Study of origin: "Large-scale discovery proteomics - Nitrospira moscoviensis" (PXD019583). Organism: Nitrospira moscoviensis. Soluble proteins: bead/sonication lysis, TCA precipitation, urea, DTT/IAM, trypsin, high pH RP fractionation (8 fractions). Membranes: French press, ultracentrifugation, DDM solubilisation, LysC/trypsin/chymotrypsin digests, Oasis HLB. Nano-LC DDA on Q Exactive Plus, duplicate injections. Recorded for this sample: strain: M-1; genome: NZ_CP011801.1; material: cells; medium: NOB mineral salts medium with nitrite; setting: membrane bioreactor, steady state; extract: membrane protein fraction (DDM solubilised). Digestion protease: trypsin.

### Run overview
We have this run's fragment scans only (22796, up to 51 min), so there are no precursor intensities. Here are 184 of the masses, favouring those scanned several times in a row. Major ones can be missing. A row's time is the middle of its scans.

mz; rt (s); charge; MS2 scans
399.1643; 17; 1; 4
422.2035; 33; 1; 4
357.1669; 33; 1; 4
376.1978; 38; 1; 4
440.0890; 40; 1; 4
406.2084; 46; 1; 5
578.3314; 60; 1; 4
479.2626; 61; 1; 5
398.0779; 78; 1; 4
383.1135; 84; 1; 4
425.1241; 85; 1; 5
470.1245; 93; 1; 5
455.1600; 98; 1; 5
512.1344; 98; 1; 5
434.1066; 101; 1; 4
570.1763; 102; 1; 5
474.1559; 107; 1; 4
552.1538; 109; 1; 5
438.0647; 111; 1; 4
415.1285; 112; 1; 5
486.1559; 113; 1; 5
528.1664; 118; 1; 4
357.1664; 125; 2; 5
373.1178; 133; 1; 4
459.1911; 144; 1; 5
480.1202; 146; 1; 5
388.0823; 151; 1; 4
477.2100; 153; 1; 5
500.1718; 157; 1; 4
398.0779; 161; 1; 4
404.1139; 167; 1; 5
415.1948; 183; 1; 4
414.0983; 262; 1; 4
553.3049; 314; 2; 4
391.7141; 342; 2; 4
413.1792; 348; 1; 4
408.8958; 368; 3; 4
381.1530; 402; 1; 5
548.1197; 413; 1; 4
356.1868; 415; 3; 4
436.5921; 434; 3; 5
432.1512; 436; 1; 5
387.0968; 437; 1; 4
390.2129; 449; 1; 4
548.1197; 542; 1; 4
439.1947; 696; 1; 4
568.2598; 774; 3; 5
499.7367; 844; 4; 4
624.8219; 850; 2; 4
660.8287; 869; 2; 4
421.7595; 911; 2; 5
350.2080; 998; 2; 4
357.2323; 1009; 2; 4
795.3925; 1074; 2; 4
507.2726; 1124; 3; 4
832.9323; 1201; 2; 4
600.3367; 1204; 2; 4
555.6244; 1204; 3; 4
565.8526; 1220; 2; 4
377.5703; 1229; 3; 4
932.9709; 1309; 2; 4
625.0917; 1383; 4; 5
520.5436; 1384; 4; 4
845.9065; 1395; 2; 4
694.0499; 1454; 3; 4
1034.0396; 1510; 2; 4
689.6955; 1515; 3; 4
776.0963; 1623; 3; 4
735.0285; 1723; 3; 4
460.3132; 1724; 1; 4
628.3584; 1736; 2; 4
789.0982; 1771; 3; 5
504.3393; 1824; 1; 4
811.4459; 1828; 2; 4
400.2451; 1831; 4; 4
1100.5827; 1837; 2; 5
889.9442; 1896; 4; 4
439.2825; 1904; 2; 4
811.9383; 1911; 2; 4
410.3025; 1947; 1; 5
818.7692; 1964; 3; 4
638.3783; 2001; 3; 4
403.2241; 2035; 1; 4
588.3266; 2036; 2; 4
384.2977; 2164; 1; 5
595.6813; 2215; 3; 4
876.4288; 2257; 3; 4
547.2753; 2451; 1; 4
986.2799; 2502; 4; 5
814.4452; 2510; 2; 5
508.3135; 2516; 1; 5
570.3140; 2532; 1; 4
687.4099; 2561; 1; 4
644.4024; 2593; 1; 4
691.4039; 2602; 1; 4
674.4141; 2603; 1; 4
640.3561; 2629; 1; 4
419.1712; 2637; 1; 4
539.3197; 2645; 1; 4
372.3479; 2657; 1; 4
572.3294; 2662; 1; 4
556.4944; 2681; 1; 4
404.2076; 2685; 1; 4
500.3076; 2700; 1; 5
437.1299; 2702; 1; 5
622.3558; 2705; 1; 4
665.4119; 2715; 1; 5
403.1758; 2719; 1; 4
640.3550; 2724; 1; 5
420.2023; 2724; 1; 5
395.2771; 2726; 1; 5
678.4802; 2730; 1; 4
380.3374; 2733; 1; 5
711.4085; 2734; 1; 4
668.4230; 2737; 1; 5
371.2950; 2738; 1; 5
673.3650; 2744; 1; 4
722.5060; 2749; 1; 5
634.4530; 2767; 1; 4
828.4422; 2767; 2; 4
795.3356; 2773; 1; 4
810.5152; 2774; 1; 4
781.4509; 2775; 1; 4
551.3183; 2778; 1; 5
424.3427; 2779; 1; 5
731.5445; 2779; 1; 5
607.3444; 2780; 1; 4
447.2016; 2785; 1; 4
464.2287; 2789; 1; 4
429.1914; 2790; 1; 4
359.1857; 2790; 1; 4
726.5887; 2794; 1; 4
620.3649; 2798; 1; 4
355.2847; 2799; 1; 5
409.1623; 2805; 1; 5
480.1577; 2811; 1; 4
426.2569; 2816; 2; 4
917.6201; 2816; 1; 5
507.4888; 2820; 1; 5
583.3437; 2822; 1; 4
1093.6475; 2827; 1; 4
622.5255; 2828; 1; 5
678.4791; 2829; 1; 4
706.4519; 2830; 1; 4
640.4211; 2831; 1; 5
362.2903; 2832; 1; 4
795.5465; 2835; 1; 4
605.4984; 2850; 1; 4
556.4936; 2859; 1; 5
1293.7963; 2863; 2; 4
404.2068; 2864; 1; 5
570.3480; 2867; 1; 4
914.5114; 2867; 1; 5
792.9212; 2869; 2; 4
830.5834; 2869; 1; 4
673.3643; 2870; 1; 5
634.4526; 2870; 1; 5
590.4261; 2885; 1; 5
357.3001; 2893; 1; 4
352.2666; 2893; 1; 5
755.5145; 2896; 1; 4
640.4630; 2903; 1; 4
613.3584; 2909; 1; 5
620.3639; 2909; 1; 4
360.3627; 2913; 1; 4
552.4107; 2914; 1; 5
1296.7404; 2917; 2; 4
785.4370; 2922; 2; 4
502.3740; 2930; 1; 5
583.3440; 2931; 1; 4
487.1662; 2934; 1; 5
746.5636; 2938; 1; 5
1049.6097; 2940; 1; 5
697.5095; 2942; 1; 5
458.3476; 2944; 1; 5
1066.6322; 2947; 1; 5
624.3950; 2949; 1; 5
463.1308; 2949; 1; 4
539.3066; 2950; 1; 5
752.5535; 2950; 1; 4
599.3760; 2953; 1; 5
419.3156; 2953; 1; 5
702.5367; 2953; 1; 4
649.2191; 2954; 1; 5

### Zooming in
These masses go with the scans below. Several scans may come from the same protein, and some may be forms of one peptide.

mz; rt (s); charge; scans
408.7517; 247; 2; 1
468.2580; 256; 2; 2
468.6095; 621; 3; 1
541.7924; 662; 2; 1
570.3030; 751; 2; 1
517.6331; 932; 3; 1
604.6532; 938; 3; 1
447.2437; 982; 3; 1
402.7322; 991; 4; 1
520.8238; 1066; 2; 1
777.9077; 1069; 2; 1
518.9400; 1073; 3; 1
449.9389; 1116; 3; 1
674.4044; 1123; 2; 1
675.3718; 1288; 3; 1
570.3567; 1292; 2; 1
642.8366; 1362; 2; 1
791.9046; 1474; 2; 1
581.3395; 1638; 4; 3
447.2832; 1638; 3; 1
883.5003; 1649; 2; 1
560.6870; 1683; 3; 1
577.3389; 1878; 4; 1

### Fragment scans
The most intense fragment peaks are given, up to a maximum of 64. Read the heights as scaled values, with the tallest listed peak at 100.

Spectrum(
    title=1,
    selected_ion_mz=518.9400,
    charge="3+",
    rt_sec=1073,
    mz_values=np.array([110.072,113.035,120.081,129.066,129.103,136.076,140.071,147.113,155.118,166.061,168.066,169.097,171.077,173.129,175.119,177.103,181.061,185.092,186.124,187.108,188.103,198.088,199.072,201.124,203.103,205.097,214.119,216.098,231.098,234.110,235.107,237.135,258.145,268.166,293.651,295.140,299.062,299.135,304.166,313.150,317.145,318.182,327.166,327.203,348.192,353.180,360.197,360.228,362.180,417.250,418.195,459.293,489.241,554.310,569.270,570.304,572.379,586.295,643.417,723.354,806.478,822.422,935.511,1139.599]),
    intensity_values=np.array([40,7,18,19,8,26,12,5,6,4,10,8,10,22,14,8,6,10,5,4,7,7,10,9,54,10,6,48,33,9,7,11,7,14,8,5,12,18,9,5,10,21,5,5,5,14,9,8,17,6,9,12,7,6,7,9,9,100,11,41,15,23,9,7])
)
What each peak is: 110.072 H immonium, 120.081 F immonium, 173.129 internal TV-CO, 175.119 y1, 177.103 internal GF-CO, 188.103 a2, 198.088 b2-H2O, 199.072 b2-NH3, 201.124 internal TV, 205.097 internal GF, 216.098 b2, 237.135 internal VH, 258.145 internal TVG, 293.651 y5++, 299.135 b3-H2O, 304.166 internal VGF, 317.145 b3, 318.182 internal GFI, 360.197 y3, 360.228 internal FIV, 362.180 y6++, 417.250 internal VGFI, 489.241 y4, 569.270 y5-NH3, 570.304 y10++, 586.295 y5, 723.354 y6, 822.422 y7, 935.511 y8, 1139.599 y10
Putative IDs:
1) TNTVGFIVHPEANR - very strong
Source protein: Large ribosomal subunit protein uL23 (rplW, A0A0K2G9I7)

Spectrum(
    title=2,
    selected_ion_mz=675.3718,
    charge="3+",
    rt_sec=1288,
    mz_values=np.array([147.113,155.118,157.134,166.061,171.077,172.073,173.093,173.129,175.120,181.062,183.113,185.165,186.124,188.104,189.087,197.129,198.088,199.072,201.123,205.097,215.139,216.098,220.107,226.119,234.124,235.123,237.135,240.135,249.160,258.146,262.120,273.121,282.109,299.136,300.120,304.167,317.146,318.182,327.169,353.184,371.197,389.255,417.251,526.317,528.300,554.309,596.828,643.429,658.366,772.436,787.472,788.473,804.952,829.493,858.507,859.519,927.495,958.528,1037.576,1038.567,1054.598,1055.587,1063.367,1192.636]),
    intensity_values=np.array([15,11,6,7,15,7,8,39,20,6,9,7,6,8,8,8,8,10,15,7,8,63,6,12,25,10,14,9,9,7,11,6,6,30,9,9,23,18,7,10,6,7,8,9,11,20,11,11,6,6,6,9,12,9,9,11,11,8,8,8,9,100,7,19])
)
Compared with scan 1, the neutral mass is about 469.30 Da heavier. The peaks in common include that scan's b2 and b3. Shifted by that mass, divided by the ion's charge: scan 1's y3 to 829.493 (y7 here), y4 to 958.528 (y8 here), y5 to 1055.587 (y9 here), y5++ to 528.300 (y9++ here), y6 to 1192.636 (y10 here).
What each peak is: 147.113 y1, 173.129 internal TV-CO, 183.113 internal TV-H2O, 188.104 a2, 198.088 b2-H2O, 199.072 b2-NH3, 201.123 internal TV, 205.097 internal GF, 216.098 b2, 237.135 internal VH, 240.135 internal TVG-H2O, 258.146 internal TVG, 299.136 b3-H2O, 300.120 b3-NH3, 304.167 internal VGF, 317.146 b3, 318.182 internal GFI, 417.251 internal VGFI, 528.300 y9++, 596.828 y10++, 643.429 y5, 804.952 y14++, 829.493 y7, 958.528 y8, 1037.576 y9-H2O, 1038.567 y9-NH3, 1055.587 y9, 1192.636 y10
Putative IDs:
1) TNTVGFIVHPEAN[+0.9840]RVQIK - strong
Source protein: Large ribosomal subunit protein uL23 (rplW, A0A0K2G9I7)

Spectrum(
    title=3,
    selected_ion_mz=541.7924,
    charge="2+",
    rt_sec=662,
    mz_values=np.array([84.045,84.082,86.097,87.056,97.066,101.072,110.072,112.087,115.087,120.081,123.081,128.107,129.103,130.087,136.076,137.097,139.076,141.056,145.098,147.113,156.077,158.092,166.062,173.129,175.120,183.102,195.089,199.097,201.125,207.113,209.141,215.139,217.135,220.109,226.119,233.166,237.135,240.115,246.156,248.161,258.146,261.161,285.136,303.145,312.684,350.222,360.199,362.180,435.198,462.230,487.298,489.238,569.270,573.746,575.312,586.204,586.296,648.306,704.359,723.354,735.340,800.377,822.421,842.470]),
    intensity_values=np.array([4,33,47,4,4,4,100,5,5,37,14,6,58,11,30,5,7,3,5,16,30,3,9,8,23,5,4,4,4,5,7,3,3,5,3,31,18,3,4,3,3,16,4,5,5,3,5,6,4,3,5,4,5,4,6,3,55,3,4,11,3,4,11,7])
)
Relative to scan 1, this peptide measures about 472.23 Da lighter. Recurring here: that scan's y1, y3, y4, y5, y6, y6++ and y7.
What each peak is: 84.045 E-H2O immonium, 86.097 L/I immonium, 87.056 N immonium, 110.072 H immonium, 112.087 R-NH3 immonium, 120.081 F immonium, 158.092 y1-NH3, 175.120 y1, 209.141 internal VH-CO, 233.166 a2, 237.135 internal VH, 261.161 b2, 285.136 y5-NH3++, 350.222 internal IVH, 360.199 y3, 362.180 y6++, 435.198 internal HPEA, 489.238 y4, 569.270 y5-NH3, 586.296 y5, 723.354 y6, 822.421 y7
Putative IDs:
1) FIVHPEANR - very strong
Source protein: Large ribosomal subunit protein uL23 (rplW, A0A0K2G9I7)

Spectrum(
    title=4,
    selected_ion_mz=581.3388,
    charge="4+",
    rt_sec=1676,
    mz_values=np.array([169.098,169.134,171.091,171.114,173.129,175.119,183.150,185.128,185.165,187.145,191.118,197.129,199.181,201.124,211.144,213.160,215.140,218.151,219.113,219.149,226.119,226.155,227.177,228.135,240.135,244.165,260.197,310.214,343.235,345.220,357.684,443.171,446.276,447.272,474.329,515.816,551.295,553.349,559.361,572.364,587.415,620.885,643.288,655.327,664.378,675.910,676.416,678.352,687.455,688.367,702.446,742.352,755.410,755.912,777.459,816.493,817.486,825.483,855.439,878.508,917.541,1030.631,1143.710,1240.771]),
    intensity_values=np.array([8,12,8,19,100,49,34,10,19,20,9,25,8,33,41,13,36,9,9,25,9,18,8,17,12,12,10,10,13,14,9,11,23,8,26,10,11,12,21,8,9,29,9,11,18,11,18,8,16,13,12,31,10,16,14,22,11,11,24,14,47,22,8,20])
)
What each peak is: 171.114 internal AV, 173.129 a2, 175.119 y1, 183.150 internal PL-CO, 185.165 internal VL-CO, 187.145 internal LT-CO, 197.129 internal LT-H2O, 199.181 internal LL-CO, 201.124 b2, 211.144 internal PL, 213.160 internal VL, 215.140 internal LT, 226.119 internal QP, 227.177 internal LL, 228.135 internal VQ, 343.235 internal KIT, 345.220 y3, 443.171 internal SM[+15.9949]HA, 446.276 y4, 515.816 y9++, 559.361 y5, 572.364 y10++, 620.885 y11++, 643.288 b6, 675.910 y12-H2O++, 676.416 y12-H2O++ iso1, 687.455 y6, 742.352 b7, 816.493 y7, 855.439 b8, 917.541 y8, 1030.631 y9, 1143.710 y10, 1240.771 y11
Putative IDs:
1) SLSM[+15.9949]HAVLVQPLLTEKITGLR - very strong
Source protein: Large ribosomal subunit protein uL23 (rplW, A0A0K2G9I7)

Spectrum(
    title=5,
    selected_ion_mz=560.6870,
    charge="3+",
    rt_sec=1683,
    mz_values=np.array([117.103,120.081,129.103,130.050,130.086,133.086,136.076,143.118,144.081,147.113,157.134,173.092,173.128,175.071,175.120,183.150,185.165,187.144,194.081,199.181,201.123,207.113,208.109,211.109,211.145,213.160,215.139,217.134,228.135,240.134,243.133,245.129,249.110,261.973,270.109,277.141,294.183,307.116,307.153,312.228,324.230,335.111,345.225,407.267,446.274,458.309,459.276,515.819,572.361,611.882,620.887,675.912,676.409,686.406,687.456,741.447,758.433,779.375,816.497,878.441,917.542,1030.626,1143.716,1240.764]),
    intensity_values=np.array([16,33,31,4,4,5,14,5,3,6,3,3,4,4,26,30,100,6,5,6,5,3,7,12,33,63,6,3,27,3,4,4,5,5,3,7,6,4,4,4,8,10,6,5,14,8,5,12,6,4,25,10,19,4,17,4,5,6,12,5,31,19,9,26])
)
Compared with scan 4, the neutral mass is about 642.29 Da lighter. Shared peaks include that scan's y7, y8, y9, y9++, y10, y10++, y11 and y11++.
What each peak is: 175.120 y1, 183.150 internal PL-CO, 185.165 a2, 187.144 internal LT-CO, 211.145 internal PL, 213.160 b2, 215.139 internal LT, 228.135 internal VQ, 312.228 b3, 324.230 internal PLL, 345.225 y3, 446.274 y4, 459.276 y8++, 515.819 y9++, 572.361 y10++, 611.882 y11-H2O++, 620.887 y11++, 675.912 y12-H2O++, 676.409 y12-NH3++, 687.456 y6, 816.497 y7, 917.542 y8, 1030.626 y9, 1143.716 y10, 1240.764 y11
Putative IDs:
1) VLVQPLLTEKITGLR - very strong
Source protein: Large ribosomal subunit protein uL23 (rplW, A0A0K2G9I7)

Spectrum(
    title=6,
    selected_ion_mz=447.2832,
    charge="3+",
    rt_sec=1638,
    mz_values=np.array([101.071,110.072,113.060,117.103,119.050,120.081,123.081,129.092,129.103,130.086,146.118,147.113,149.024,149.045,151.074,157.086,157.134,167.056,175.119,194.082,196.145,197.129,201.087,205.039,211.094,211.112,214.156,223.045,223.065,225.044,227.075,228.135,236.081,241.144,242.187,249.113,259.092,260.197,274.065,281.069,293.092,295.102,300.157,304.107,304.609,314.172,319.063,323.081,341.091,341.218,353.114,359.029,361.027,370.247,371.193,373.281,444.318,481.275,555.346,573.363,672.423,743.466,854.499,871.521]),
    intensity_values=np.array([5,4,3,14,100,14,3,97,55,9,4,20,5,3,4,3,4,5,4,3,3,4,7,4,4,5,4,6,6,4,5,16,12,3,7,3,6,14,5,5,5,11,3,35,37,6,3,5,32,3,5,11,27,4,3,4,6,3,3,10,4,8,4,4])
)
What each peak is: 101.071 Q immonium, 129.103 y1-H2O, 130.086 y1-NH3, 147.113 y1, 228.135 b2, 242.187 y2-H2O, 260.197 y2, 341.218 b3, 373.281 y3, 444.318 y4, 555.346 y5-H2O, 573.363 y5, 672.423 y6, 743.466 y7, 854.499 y8-NH3, 871.521 y8
Putative IDs:
1) VQIKQAVEALLK - very strong
Source protein: Large ribosomal subunit protein uL23 (rplW, A0A0K2G9I7)

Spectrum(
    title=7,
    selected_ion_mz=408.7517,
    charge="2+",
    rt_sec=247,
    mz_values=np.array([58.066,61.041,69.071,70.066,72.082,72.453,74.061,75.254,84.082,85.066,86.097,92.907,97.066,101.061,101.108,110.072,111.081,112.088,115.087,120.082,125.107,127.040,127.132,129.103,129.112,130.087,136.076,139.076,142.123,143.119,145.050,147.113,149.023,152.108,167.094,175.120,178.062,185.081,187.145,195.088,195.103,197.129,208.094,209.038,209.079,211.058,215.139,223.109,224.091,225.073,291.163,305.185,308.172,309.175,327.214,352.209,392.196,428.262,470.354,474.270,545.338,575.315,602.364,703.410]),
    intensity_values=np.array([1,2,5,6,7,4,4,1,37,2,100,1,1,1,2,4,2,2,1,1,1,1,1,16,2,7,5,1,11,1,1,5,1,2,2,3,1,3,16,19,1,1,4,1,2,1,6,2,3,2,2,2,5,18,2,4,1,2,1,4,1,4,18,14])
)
What each peak is: 74.061 T immonium, 84.082 K-NH3 immonium, 86.097 L/I immonium, 101.108 K immonium, 112.088 R-NH3 immonium, 129.103 y1-H2O, 130.087 y1-NH3, 147.113 y1, 187.145 a2, 197.129 b2-H2O, 215.139 b2, 327.214 internal GLR, 352.209 y6++, 428.262 internal TGLR, 545.338 y4, 602.364 y5, 703.410 y6
Putative IDs:
1) ITGLREK - weak
Source protein: Large ribosomal subunit protein uL23 (rplW, A0A0K2G9I7), if the peptide is right

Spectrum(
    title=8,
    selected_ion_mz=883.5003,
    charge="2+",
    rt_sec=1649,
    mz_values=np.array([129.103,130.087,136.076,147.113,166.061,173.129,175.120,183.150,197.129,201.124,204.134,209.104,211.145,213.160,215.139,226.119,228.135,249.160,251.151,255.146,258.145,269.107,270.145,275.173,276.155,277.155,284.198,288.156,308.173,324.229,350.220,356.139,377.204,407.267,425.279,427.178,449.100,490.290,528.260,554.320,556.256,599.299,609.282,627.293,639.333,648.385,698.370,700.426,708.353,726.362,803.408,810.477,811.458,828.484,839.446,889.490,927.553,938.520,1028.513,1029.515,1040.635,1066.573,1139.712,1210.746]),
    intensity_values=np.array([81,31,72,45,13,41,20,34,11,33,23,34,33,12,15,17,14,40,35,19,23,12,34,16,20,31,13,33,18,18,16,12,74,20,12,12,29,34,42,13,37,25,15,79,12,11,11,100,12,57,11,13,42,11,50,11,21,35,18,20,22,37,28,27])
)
What each peak is: 129.103 y1-H2O, 130.087 y1-NH3, 147.113 y1, 173.129 a2, 183.150 internal PL-CO, 197.129 internal LT-H2O, 201.124 b2, 209.104 internal HA, 211.145 internal PL, 213.160 internal VL, 215.139 internal LT, 226.119 internal QP, 228.135 internal VQ, 258.145 y2-H2O, 269.107 internal MH, 270.145 b3-H2O, 276.155 y2, 284.198 internal AVL, 288.156 b3, 308.173 internal HAV, 324.229 internal PLL, 356.139 internal SMH, 377.204 y3, 425.279 internal PLLT, 427.178 internal SMHA, 490.290 y4, 528.260 a5, 554.320 internal PLLTE, 556.256 b5, 599.299 a6, 609.282 b6-H2O, 627.293 b6, 698.370 a7, 700.426 y6, 708.353 b7-H2O, 726.362 b7, 810.477 y7-H2O, 811.458 y7-NH3, 828.484 y7, 839.446 b8, 927.553 y8, 938.520 b9, 1040.635 y9, 1066.573 b10, 1139.712 y10, 1210.746 y11
Putative IDs:
1) SLSMHAVLVQPLLTEK - very strong
Source protein: Large ribosomal subunit protein uL23 (rplW, A0A0K2G9I7)

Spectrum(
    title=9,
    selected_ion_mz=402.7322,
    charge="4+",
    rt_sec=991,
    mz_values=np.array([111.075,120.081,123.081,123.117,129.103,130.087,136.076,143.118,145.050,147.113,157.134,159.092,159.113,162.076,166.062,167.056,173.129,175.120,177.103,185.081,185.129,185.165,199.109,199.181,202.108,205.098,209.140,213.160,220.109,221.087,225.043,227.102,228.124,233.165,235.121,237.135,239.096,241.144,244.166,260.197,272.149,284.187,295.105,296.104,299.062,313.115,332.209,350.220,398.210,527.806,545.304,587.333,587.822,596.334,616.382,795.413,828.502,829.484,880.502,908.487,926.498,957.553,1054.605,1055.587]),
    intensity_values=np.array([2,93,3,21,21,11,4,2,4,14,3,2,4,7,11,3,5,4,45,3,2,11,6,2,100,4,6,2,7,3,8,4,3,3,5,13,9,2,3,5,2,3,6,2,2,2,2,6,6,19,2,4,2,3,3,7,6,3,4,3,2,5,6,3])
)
What each peak is: 120.081 F immonium, 129.103 y1-H2O, 130.087 y1-NH3, 147.113 y1, 177.103 a2, 205.098 b2, 244.166 y4++, 260.197 y2, 350.220 internal IVH, 527.806 y9++, 587.333 y10-H2O++, 587.822 y10-NH3++, 596.334 y10++, 828.502 y7, 957.553 y8, 1054.605 y9
Putative IDs:
1) GFIVHPEANRVQIK - very strong
Source protein: Large ribosomal subunit protein uL23 (rplW, A0A0K2G9I7)

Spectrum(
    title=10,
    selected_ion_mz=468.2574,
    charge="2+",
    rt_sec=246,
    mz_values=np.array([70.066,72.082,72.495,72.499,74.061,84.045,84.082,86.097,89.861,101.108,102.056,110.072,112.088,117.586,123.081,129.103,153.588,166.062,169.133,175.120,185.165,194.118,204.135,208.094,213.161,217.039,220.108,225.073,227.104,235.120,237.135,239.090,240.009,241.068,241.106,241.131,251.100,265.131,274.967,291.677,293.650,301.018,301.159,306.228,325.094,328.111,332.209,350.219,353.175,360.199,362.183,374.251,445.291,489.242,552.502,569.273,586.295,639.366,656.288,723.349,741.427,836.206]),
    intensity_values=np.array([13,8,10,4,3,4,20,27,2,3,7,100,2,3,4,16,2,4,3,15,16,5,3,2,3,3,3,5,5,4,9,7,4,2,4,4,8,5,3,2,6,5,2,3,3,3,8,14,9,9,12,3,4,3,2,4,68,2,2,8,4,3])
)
Relative to scan 3, this peptide measures about 147.07 Da lighter. Recurring here: scan 3's y1, y3, y4, y5, y6 and y6++.
What each peak is: 70.066 P immonium, 72.082 V immonium, 84.045 E-H2O immonium, 86.097 L/I immonium, 102.056 E immonium, 110.072 H immonium, 112.088 R-NH3 immonium, 175.120 y1, 185.165 a2, 213.161 b2, 227.104 internal PE, 235.120 internal HP, 237.135 internal VH, 293.650 y5++, 332.209 b3-H2O, 350.219 b3, 353.175 y6-H2O++, 360.199 y3, 362.183 y6++, 489.242 y4, 569.273 y5-NH3, 586.295 y5, 723.349 y6
Putative IDs:
1) IVHPEANR - strong
Source protein: Large ribosomal subunit protein uL23 (rplW, A0A0K2G9I7)

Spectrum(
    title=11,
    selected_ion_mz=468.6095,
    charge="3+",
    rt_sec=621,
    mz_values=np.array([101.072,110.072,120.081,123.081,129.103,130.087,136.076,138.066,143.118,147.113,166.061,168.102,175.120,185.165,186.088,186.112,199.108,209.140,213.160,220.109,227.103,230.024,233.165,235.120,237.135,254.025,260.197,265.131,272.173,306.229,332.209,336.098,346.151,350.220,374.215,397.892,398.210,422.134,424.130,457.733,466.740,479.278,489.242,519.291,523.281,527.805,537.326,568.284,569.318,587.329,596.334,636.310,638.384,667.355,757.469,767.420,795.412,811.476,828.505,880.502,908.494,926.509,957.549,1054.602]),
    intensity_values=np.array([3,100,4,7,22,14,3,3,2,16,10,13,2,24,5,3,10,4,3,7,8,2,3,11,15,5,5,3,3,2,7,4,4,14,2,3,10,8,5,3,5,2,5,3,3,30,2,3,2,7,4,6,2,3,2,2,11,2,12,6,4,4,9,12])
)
Relative to scan 9, the neutral mass is about 204.09 Da lighter. The peaks in common include that scan's y1, y2, y7, y8, y9, y9++ and y10++.
What each peak is: 101.072 Q immonium, 110.072 H immonium, 129.103 y1-H2O, 130.087 y1-NH3, 147.113 y1, 185.165 a2, 186.088 internal AN, 199.108 internal PE-CO, 209.140 internal VH-CO, 213.160 b2, 227.103 internal PE, 235.120 internal HP, 237.135 internal VH, 260.197 y2, 332.209 b3-H2O, 350.220 b3, 397.892 y10+++, 479.278 y8++, 519.291 y9-NH3++, 527.805 y9++, 568.284 internal PEANR, 587.329 y10-H2O++, 596.334 y10++, 667.355 internal PEANRV, 757.469 y6, 811.476 y7-NH3, 828.505 y7, 957.549 y8, 1054.602 y9
Putative IDs:
1) IVHPEANRVQIK - very strong
Source protein: Large ribosomal subunit protein uL23 (rplW, A0A0K2G9I7)

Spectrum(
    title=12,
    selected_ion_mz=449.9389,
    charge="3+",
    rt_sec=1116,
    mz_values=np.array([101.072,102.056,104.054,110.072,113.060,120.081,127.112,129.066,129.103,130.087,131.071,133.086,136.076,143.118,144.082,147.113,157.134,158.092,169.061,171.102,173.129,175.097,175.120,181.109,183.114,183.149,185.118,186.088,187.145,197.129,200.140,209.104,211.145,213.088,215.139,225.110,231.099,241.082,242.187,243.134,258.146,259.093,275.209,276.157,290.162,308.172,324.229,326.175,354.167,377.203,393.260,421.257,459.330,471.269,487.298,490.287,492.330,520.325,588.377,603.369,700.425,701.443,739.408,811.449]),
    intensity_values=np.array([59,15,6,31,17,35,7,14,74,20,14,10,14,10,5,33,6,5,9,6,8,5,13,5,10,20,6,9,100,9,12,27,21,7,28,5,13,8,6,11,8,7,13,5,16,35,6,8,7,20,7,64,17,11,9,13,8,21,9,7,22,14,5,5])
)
Against scan 8, the neutral mass is about 418.19 Da lighter. Recurring here: that scan's y1, y2, y3, y4 and y6. Shifted by that mass: that scan's b6 to 209.104 (b2 here), b7 to 308.172 (b3 here), b8 to 421.257 (b4 here), b9 to 520.325 (b5 here).
What each peak is: 101.072 Q immonium, 102.056 E immonium, 110.072 H immonium, 129.103 y1-H2O, 130.087 y1-NH3, 147.113 y1, 181.109 a2, 209.104 b2, 258.146 y2-H2O, 276.157 y2, 290.162 b3-H2O, 308.172 b3, 324.229 internal PLL, 377.203 y3, 393.260 a4, 421.257 b4, 490.287 y4, 492.330 a5, 520.325 b5, 603.369 y5, 700.425 y6, 811.449 y7-NH3
Putative IDs:
1) HAVLVQPLLTEK - very strong
Source protein: Large ribosomal subunit protein uL23 (rplW, A0A0K2G9I7)

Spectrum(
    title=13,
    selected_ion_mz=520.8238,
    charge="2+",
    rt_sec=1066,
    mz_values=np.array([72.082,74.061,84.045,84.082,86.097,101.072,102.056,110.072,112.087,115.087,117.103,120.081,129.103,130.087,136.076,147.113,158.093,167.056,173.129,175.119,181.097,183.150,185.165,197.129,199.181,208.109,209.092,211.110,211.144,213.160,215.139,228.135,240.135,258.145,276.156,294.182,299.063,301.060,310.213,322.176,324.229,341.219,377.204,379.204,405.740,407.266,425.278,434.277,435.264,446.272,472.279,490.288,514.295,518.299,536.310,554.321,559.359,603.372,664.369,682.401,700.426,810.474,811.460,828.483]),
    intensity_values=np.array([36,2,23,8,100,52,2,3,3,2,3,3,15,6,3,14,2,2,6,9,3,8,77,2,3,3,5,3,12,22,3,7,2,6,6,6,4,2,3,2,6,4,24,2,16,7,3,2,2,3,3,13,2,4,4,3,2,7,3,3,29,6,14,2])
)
Compared with scan 12, the neutral mass is about 307.16 Da lighter. The peaks in common include that scan's y1, y2, y3, y4, y5 and y6. Moved by the same mass: that scan's b5 to 213.160 (b2 here).
What each peak is: 72.082 V immonium, 74.061 T immonium, 84.045 E-H2O immonium, 84.082 K-NH3 immonium, 86.097 L/I immonium, 101.072 Q immonium, 102.056 E immonium, 129.103 y1-H2O, 130.087 y1-NH3, 147.113 y1, 183.150 internal PL-CO, 185.165 a2, 197.129 internal LT-H2O, 211.144 internal PL, 213.160 b2, 215.139 internal LT, 228.135 internal VQ, 258.145 y2-H2O, 276.156 y2, 324.229 internal PLL, 341.219 b3, 377.204 y3, 405.740 y7-H2O++, 425.278 internal PLLT, 472.279 y4-H2O, 490.288 y4, 554.321 internal PLLTE, 603.372 y5, 700.426 y6, 810.474 y7-H2O, 811.460 y7-NH3, 828.483 y7
Putative IDs:
1) LVQPLLTEK - very strong
Source protein: Large ribosomal subunit protein uL23 (rplW, A0A0K2G9I7)

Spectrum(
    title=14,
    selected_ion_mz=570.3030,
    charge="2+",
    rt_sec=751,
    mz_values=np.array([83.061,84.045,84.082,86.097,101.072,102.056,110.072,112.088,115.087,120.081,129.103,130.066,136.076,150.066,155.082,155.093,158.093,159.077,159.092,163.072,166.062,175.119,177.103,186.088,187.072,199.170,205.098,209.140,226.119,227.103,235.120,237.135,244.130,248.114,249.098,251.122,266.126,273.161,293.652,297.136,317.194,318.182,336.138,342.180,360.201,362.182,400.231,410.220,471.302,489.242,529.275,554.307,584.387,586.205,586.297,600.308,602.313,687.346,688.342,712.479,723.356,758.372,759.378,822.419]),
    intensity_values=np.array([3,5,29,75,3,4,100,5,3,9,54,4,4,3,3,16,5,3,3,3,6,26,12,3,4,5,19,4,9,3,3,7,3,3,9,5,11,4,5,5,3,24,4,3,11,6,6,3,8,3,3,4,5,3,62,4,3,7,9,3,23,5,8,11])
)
Against scan 3, this peptide measures about 57.02 Da heavier. The peaks in common include that scan's y1, y3, y4, y5, y6, y6++ and y7. Moved by the same mass: scan 3's b2 to 318.182 (b3 here).
What each peak is: 84.045 E-H2O immonium, 86.097 L/I immonium, 102.056 E immonium, 110.072 H immonium, 112.088 R-NH3 immonium, 120.081 F immonium, 158.093 y1-NH3, 175.119 y1, 177.103 a2, 186.088 internal AN, 205.098 b2, 209.140 internal VH-CO, 227.103 internal PE, 235.120 internal HP, 237.135 internal VH, 293.652 y5++, 318.182 b3, 360.201 y3, 362.182 y6++, 489.242 y4, 554.307 b5, 586.297 y5, 723.356 y6, 822.419 y7
Putative IDs:
1) GFIVHPEANR - very strong
Source protein: Large ribosomal subunit protein uL23 (rplW, A0A0K2G9I7)

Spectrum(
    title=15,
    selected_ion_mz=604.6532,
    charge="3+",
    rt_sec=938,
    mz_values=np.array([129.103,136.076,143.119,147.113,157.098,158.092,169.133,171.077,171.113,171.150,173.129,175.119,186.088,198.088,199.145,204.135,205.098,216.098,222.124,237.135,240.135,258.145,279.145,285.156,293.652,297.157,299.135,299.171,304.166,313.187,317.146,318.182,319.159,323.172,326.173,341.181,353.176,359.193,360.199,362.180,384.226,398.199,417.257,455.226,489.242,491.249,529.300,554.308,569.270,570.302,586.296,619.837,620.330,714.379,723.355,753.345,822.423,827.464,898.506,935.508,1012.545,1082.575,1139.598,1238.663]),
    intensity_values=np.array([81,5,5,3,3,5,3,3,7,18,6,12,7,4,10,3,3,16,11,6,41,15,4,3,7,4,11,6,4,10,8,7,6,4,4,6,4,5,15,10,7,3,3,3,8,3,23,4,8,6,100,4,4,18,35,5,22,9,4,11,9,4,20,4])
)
Relative to scan 1, the neutral mass is about 257.14 Da heavier. The peaks in common include that scan's y5, y5++, y6, y6++, y7, y8, y10 and y10++.
What each peak is: 129.103 internal VG-CO, 157.098 internal VG, 158.092 y1-NH3, 175.119 y1, 186.088 internal AN, 198.088 internal TN-H2O, 205.098 internal GF, 216.098 internal TN, 237.135 internal VH, 240.135 b2-H2O, 258.145 b2, 293.652 y5++, 299.135 internal TNT-H2O, 304.166 internal VGF, 317.146 internal TNT, 318.182 internal GFI, 341.181 b3-H2O, 353.176 y6-H2O++, 359.193 b3, 360.199 y3, 362.180 y6++, 455.226 b4-H2O, 489.242 y4, 569.270 y5-NH3, 570.302 y10++, 586.296 y5, 619.837 y11++, 723.355 y6, 822.423 y7, 935.508 y8, 1082.575 y9, 1139.598 y10, 1238.663 y11
Putative IDs:
1) EKTNTVGFIVHPEANR - very strong
Source protein: Large ribosomal subunit protein uL23 (rplW, A0A0K2G9I7)

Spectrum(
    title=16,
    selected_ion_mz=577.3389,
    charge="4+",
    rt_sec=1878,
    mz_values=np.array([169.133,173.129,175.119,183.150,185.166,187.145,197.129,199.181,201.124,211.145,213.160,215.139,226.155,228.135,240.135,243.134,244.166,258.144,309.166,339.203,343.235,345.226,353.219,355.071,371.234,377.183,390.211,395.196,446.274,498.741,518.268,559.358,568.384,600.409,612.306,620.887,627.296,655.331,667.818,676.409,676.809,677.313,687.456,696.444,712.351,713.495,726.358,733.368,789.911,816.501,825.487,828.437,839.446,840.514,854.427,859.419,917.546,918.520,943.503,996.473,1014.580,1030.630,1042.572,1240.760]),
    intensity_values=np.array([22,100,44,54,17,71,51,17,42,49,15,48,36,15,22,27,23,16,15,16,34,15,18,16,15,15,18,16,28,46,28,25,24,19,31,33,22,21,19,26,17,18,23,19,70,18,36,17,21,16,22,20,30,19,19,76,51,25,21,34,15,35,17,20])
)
Against scan 4, this peptide measures about 16.00 Da lighter. The peaks in common include scan 4's y4, y5, y6, y7, y8, y9, y11 and y11++. Moved by the same mass: scan 4's b6 to 627.296, b7 to 726.358, b8 to 839.446.
What each peak is: 173.129 a2, 175.119 y1, 201.124 b2, 339.203 internal QPL, 343.235 internal KIT, 345.226 y3, 446.274 y4, 559.358 y5, 620.887 y11++, 627.296 b6, 676.409 y12-NH3++, 687.456 y6, 726.358 b7, 816.501 y7, 839.446 b8, 917.546 y8, 1030.630 y9, 1240.760 y11
Putative IDs:
1) SLSMHAVLVQPLLTEKITGLR - very strong
Source protein: Large ribosomal subunit protein uL23 (rplW, A0A0K2G9I7)
Likely interfering peptide: GVVTIKELLEAGVHFGHQTNR/4 at m/z 577.07, with 390.211 y3, 518.268 y4, 655.331 y5, 712.351 y6, 859.419 y7, 996.473 y8

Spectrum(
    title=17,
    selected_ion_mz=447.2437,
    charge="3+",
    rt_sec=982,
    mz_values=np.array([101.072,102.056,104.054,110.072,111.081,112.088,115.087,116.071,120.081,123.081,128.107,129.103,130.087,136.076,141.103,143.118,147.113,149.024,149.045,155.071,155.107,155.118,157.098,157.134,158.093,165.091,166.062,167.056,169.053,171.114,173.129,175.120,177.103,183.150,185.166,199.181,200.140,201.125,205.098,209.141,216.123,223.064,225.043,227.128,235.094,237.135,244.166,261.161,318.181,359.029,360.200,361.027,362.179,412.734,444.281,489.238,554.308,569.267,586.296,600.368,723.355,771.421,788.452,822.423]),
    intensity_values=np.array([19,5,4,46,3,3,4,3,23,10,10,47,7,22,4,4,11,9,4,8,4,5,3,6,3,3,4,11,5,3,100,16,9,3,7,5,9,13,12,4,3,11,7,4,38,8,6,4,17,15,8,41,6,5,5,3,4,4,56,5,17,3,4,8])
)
Compared with scan 14, this peptide measures about 200.12 Da heavier. Shared peaks include scan 14's y1, y3, y4, y5, y6, y6++ and y7.
What each peak is: 102.056 E immonium, 110.072 H immonium, 112.088 R-NH3 immonium, 120.081 F immonium, 158.093 y1-NH3, 173.129 a2, 175.120 y1, 201.125 b2, 318.181 internal GFI, 360.200 y3, 362.179 y6++, 489.238 y4, 569.267 y5-NH3, 586.296 y5, 723.355 y6, 822.423 y7
Putative IDs:
1) TVGFIVHPEANR - very strong
Source protein: Large ribosomal subunit protein uL23 (rplW, A0A0K2G9I7)

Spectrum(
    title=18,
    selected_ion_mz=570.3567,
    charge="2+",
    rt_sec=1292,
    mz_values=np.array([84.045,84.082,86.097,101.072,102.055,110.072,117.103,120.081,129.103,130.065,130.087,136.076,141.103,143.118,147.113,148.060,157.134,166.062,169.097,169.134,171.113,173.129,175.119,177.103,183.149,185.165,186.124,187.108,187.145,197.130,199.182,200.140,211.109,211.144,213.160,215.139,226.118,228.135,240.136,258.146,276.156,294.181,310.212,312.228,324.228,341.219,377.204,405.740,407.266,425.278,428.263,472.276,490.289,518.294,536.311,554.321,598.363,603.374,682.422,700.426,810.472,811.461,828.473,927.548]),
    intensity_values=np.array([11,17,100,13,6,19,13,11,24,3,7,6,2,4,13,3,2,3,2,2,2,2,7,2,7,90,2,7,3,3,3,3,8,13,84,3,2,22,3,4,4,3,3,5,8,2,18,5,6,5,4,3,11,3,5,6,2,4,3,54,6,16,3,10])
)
Against scan 13, this peptide measures about 99.07 Da heavier. Recurring here: scan 13's y1, y2, y3, y4, y5 and y6. Moved by the same mass: scan 13's b2 to 312.228 (b3 here), y7 to 927.548 (y8 here).
What each peak is: 84.045 E-H2O immonium, 84.082 K-NH3 immonium, 86.097 L/I immonium, 101.072 Q immonium, 102.055 E immonium, 129.103 y1-H2O, 130.087 y1-NH3, 147.113 y1, 183.149 internal PL-CO, 185.165 a2, 187.145 internal LT-CO, 197.130 internal LT-H2O, 200.140 internal VQ-CO, 211.144 internal PL, 213.160 b2, 215.139 internal LT, 226.118 internal QP, 228.135 internal VQ, 258.146 y2-H2O, 276.156 y2, 312.228 b3, 324.228 internal PLL, 341.219 internal LVQ, 377.204 y3, 405.740 y7-H2O++, 425.278 internal PLLT, 472.276 y4-H2O, 490.289 y4, 554.321 internal PLLTE, 603.374 y5, 682.422 y6-H2O, 700.426 y6, 810.472 y7-H2O, 811.461 y7-NH3, 927.548 y8
Putative IDs:
1) VLVQPLLTEK - very strong
Source protein: Large ribosomal subunit protein uL23 (rplW, A0A0K2G9I7)

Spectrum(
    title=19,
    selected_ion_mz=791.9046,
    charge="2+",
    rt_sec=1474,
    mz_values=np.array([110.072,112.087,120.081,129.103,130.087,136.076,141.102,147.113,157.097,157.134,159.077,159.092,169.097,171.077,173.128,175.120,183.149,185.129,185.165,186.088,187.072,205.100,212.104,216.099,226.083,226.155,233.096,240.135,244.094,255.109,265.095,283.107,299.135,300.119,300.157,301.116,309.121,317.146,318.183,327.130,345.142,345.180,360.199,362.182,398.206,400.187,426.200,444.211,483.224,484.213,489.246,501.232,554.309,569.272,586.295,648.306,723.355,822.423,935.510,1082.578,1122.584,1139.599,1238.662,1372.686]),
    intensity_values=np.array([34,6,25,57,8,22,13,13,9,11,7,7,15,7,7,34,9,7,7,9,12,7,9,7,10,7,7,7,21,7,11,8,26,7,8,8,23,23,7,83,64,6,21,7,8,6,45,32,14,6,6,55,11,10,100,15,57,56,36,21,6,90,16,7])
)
Compared with scan 1, this peptide measures about 28.00 Da heavier. Shared peaks include scan 1's y1, y3, y4, y5, y6, y7, y8 and y10. Shifted by that mass: that scan's b2 to 244.094, b3 to 345.142.
What each peak is: 110.072 H immonium, 112.087 R-NH3 immonium, 120.081 F immonium, 129.103 internal VG-CO, 157.097 internal VG, 175.120 y1, 186.088 internal AN, 205.100 internal GF, 216.099 a2, 226.083 b2-H2O, 244.094 b2, 317.146 a3, 318.183 internal GFI, 327.130 b3-H2O, 345.142 b3, 360.199 y3, 426.200 b4-H2O, 444.211 b4, 483.224 b5-H2O, 489.246 y4, 501.232 b5, 569.272 y5-NH3, 586.295 y5, 648.306 b6, 723.355 y6, 822.423 y7, 935.510 y8, 1082.578 y9, 1139.599 y10, 1238.662 y11
Putative IDs:
1) [+27.9949]-TNTVGFIVHPEANR - strong
Source protein: Large ribosomal subunit protein uL23 (rplW, A0A0K2G9I7)

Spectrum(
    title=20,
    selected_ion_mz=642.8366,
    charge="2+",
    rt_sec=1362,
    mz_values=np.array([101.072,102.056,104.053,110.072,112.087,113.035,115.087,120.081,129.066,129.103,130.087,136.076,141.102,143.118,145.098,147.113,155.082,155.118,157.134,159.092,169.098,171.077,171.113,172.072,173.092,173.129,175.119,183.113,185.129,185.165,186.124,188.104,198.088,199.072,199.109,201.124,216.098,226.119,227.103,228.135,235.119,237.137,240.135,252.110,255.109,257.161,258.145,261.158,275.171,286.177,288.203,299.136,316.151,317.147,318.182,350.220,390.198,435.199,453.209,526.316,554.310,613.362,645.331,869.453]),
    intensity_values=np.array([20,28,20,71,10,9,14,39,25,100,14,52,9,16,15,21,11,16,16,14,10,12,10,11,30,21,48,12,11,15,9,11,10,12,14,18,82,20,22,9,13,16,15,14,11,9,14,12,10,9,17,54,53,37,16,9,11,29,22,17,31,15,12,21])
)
Against scan 1, this peptide measures about 270.14 Da lighter. The peaks in common include that scan's b2 and b3. Shifted by that mass: scan 1's y5 to 316.151 (y3 here), y6 to 453.209 (y4 here), y10 to 869.453 (y8 here).
What each peak is: 102.056 E immonium, 110.072 H immonium, 120.081 F immonium, 188.104 a2, 198.088 b2-H2O, 199.072 b2-NH3, 216.098 b2, 240.135 internal TVG-H2O, 258.145 internal TVG, 299.136 b3-H2O, 316.151 y3, 317.147 b3, 318.182 internal GFI, 350.220 internal IVH, 435.199 y4-H2O, 453.209 y4, 869.453 y8
Putative IDs:
1) TNTVGFIVHPEA - moderate
Source protein: Large ribosomal subunit protein uL23 (rplW, A0A0K2G9I7), if the peptide is right

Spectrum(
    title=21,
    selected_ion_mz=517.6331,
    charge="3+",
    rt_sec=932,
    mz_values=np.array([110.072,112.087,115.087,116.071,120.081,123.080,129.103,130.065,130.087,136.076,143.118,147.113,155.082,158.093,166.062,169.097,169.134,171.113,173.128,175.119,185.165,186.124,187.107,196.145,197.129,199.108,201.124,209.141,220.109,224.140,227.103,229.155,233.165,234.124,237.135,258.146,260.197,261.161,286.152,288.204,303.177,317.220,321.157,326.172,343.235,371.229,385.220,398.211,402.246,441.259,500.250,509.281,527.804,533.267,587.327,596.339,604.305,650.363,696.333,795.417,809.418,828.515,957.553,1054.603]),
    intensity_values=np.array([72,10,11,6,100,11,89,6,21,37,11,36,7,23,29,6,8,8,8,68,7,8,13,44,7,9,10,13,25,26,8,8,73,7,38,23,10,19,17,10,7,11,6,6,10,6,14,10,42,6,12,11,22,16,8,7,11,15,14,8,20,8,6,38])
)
Compared with scan 9, this peptide measures about 57.02 Da lighter. Shared peaks include scan 9's y1, y2, y7, y8, y9, y9++ and y10++.
What each peak is: 110.072 H immonium, 112.087 R-NH3 immonium, 120.081 F immonium, 129.103 y1-H2O, 130.087 y1-NH3, 147.113 y1, 233.165 a2, 260.197 y2, 261.161 b2, 371.229 y3-NH3, 441.259 internal ANRV, 527.804 y9++, 587.327 y10-H2O++, 596.339 y10++, 828.515 y7, 957.553 y8, 1054.603 y9
Putative IDs:
1) FIVHPEANRVQIK - very strong
Source protein: Large ribosomal subunit protein uL23 (rplW, A0A0K2G9I7)

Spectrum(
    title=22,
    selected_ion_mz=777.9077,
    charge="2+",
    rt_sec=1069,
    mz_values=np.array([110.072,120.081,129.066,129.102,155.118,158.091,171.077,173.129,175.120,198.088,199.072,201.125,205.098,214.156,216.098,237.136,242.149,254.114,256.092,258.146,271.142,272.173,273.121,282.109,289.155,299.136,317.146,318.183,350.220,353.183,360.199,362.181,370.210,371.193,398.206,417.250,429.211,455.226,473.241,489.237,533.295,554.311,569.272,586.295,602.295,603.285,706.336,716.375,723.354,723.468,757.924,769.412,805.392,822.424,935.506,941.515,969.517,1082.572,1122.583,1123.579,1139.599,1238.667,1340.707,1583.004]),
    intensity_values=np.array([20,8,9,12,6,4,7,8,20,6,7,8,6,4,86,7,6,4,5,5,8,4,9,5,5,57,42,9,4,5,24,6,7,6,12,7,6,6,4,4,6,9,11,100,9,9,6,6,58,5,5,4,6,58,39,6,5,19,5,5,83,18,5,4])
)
Same neutral mass as scan 1, in a different charge state and at about the same time. Shared peaks include that scan's y1, y3, y4, y5, y6, y7, y8 and y10.
What each peak is: 110.072 H immonium, 120.081 F immonium, 158.091 y1-NH3, 173.129 internal TV-CO, 175.120 y1, 198.088 b2-H2O, 199.072 b2-NH3, 201.125 internal TV, 205.098 internal GF, 216.098 b2, 237.136 internal VH, 258.146 internal TVG, 289.155 a3, 299.136 b3-H2O, 317.146 b3, 318.183 internal GFI, 350.220 internal IVH, 360.199 y3, 398.206 b4-H2O, 417.250 internal VGFI, 455.226 b5-H2O, 473.241 b5, 489.237 y4, 569.272 y5-NH3, 586.295 y5, 602.295 b6-H2O, 723.354 y6, 805.392 y7-NH3, 822.424 y7, 935.506 y8, 969.517 b9, 1082.572 y9, 1139.599 y10, 1238.667 y11
Putative IDs:
1) TNTVGFIVHPEANR - very strong
Source protein: Large ribosomal subunit protein uL23 (rplW, A0A0K2G9I7)

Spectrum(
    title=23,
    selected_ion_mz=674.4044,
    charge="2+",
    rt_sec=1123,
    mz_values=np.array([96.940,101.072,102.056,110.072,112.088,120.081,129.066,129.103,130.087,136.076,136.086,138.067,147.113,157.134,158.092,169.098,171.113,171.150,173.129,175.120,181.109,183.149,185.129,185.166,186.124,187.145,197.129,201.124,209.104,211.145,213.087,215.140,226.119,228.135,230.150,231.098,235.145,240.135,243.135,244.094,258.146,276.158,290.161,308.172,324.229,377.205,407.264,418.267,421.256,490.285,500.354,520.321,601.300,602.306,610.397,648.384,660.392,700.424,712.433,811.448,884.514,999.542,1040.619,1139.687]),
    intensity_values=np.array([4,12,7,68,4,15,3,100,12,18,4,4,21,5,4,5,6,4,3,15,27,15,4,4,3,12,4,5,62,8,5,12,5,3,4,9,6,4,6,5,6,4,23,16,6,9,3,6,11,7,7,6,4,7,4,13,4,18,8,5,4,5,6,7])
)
The same neutral mass as scan 12, in a different charge state and at about the same time. The peaks in common include that scan's b3, b4, b5, y1, y2, y3, y4 and y6.
What each peak is: 101.072 Q immonium, 102.056 E immonium, 110.072 H immonium, 129.103 y1-H2O, 130.087 y1-NH3, 147.113 y1, 171.113 internal AV, 181.109 a2, 183.149 internal PL-CO, 187.145 internal LT-CO, 197.129 internal LT-H2O, 209.104 b2, 211.145 internal PL, 213.087 internal TE-H2O, 215.140 internal LT, 226.119 internal QP, 228.135 internal VQ, 231.098 internal TE, 258.146 y2-H2O, 276.158 y2, 290.161 b3-H2O, 308.172 b3, 324.229 internal PLL, 377.205 y3, 421.256 b4, 490.285 y4, 520.321 b5, 648.384 b6, 700.424 y6, 811.448 y7-NH3, 1040.619 y9, 1139.687 y10
Putative IDs:
1) HAVLVQPLLTEK - very strong
Source protein: Large ribosomal subunit protein uL23 (rplW, A0A0K2G9I7)

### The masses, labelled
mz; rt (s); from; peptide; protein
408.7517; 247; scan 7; ITGLREK (only a guess); rplW, if the peptide is right
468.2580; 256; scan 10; IVHPEANR; rplW
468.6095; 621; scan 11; IVHPEANRVQIK; rplW
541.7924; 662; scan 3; FIVHPEANR; rplW
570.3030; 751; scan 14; GFIVHPEANR; rplW
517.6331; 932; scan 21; FIVHPEANRVQIK; rplW
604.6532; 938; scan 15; EKTNTVGFIVHPEANR; rplW
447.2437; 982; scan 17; TVGFIVHPEANR; rplW
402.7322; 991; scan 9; GFIVHPEANRVQIK; rplW
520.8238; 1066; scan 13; LVQPLLTEK; rplW
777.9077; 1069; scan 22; TNTVGFIVHPEANR; rplW
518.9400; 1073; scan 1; TNTVGFIVHPEANR; rplW
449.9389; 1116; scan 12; HAVLVQPLLTEK; rplW
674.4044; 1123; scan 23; HAVLVQPLLTEK; rplW
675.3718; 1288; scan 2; TNTVGFIVHPEAN[+0.9840]RVQIK; rplW
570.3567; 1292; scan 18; VLVQPLLTEK; rplW
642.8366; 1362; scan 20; TNTVGFIVHPEA (uncertain); rplW, if the peptide is right
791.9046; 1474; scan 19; [+27.9949]-TNTVGFIVHPEANR; rplW
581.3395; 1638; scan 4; SLSM[+15.9949]HAVLVQPLLTEKITGLR; rplW
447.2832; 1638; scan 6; VQIKQAVEALLK; rplW
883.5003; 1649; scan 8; SLSMHAVLVQPLLTEK; rplW
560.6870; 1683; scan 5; VLVQPLLTEKITGLR; rplW
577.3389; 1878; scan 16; SLSMHAVLVQPLLTEKITGLR; rplW

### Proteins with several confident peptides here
- Scans 1, 2, 3, 4, 5, 6, 8, 9, 10, 11, 12, 13, 14, 15, 16, 17, 18, 19, 21, 22 and 23: 17 peptides of Large ribosomal subunit protein uL23 (rplW, A0A0K2G9I7). These scans cover residues 2-50 of its 97 residues. Scans 7 and 20 may belong here too.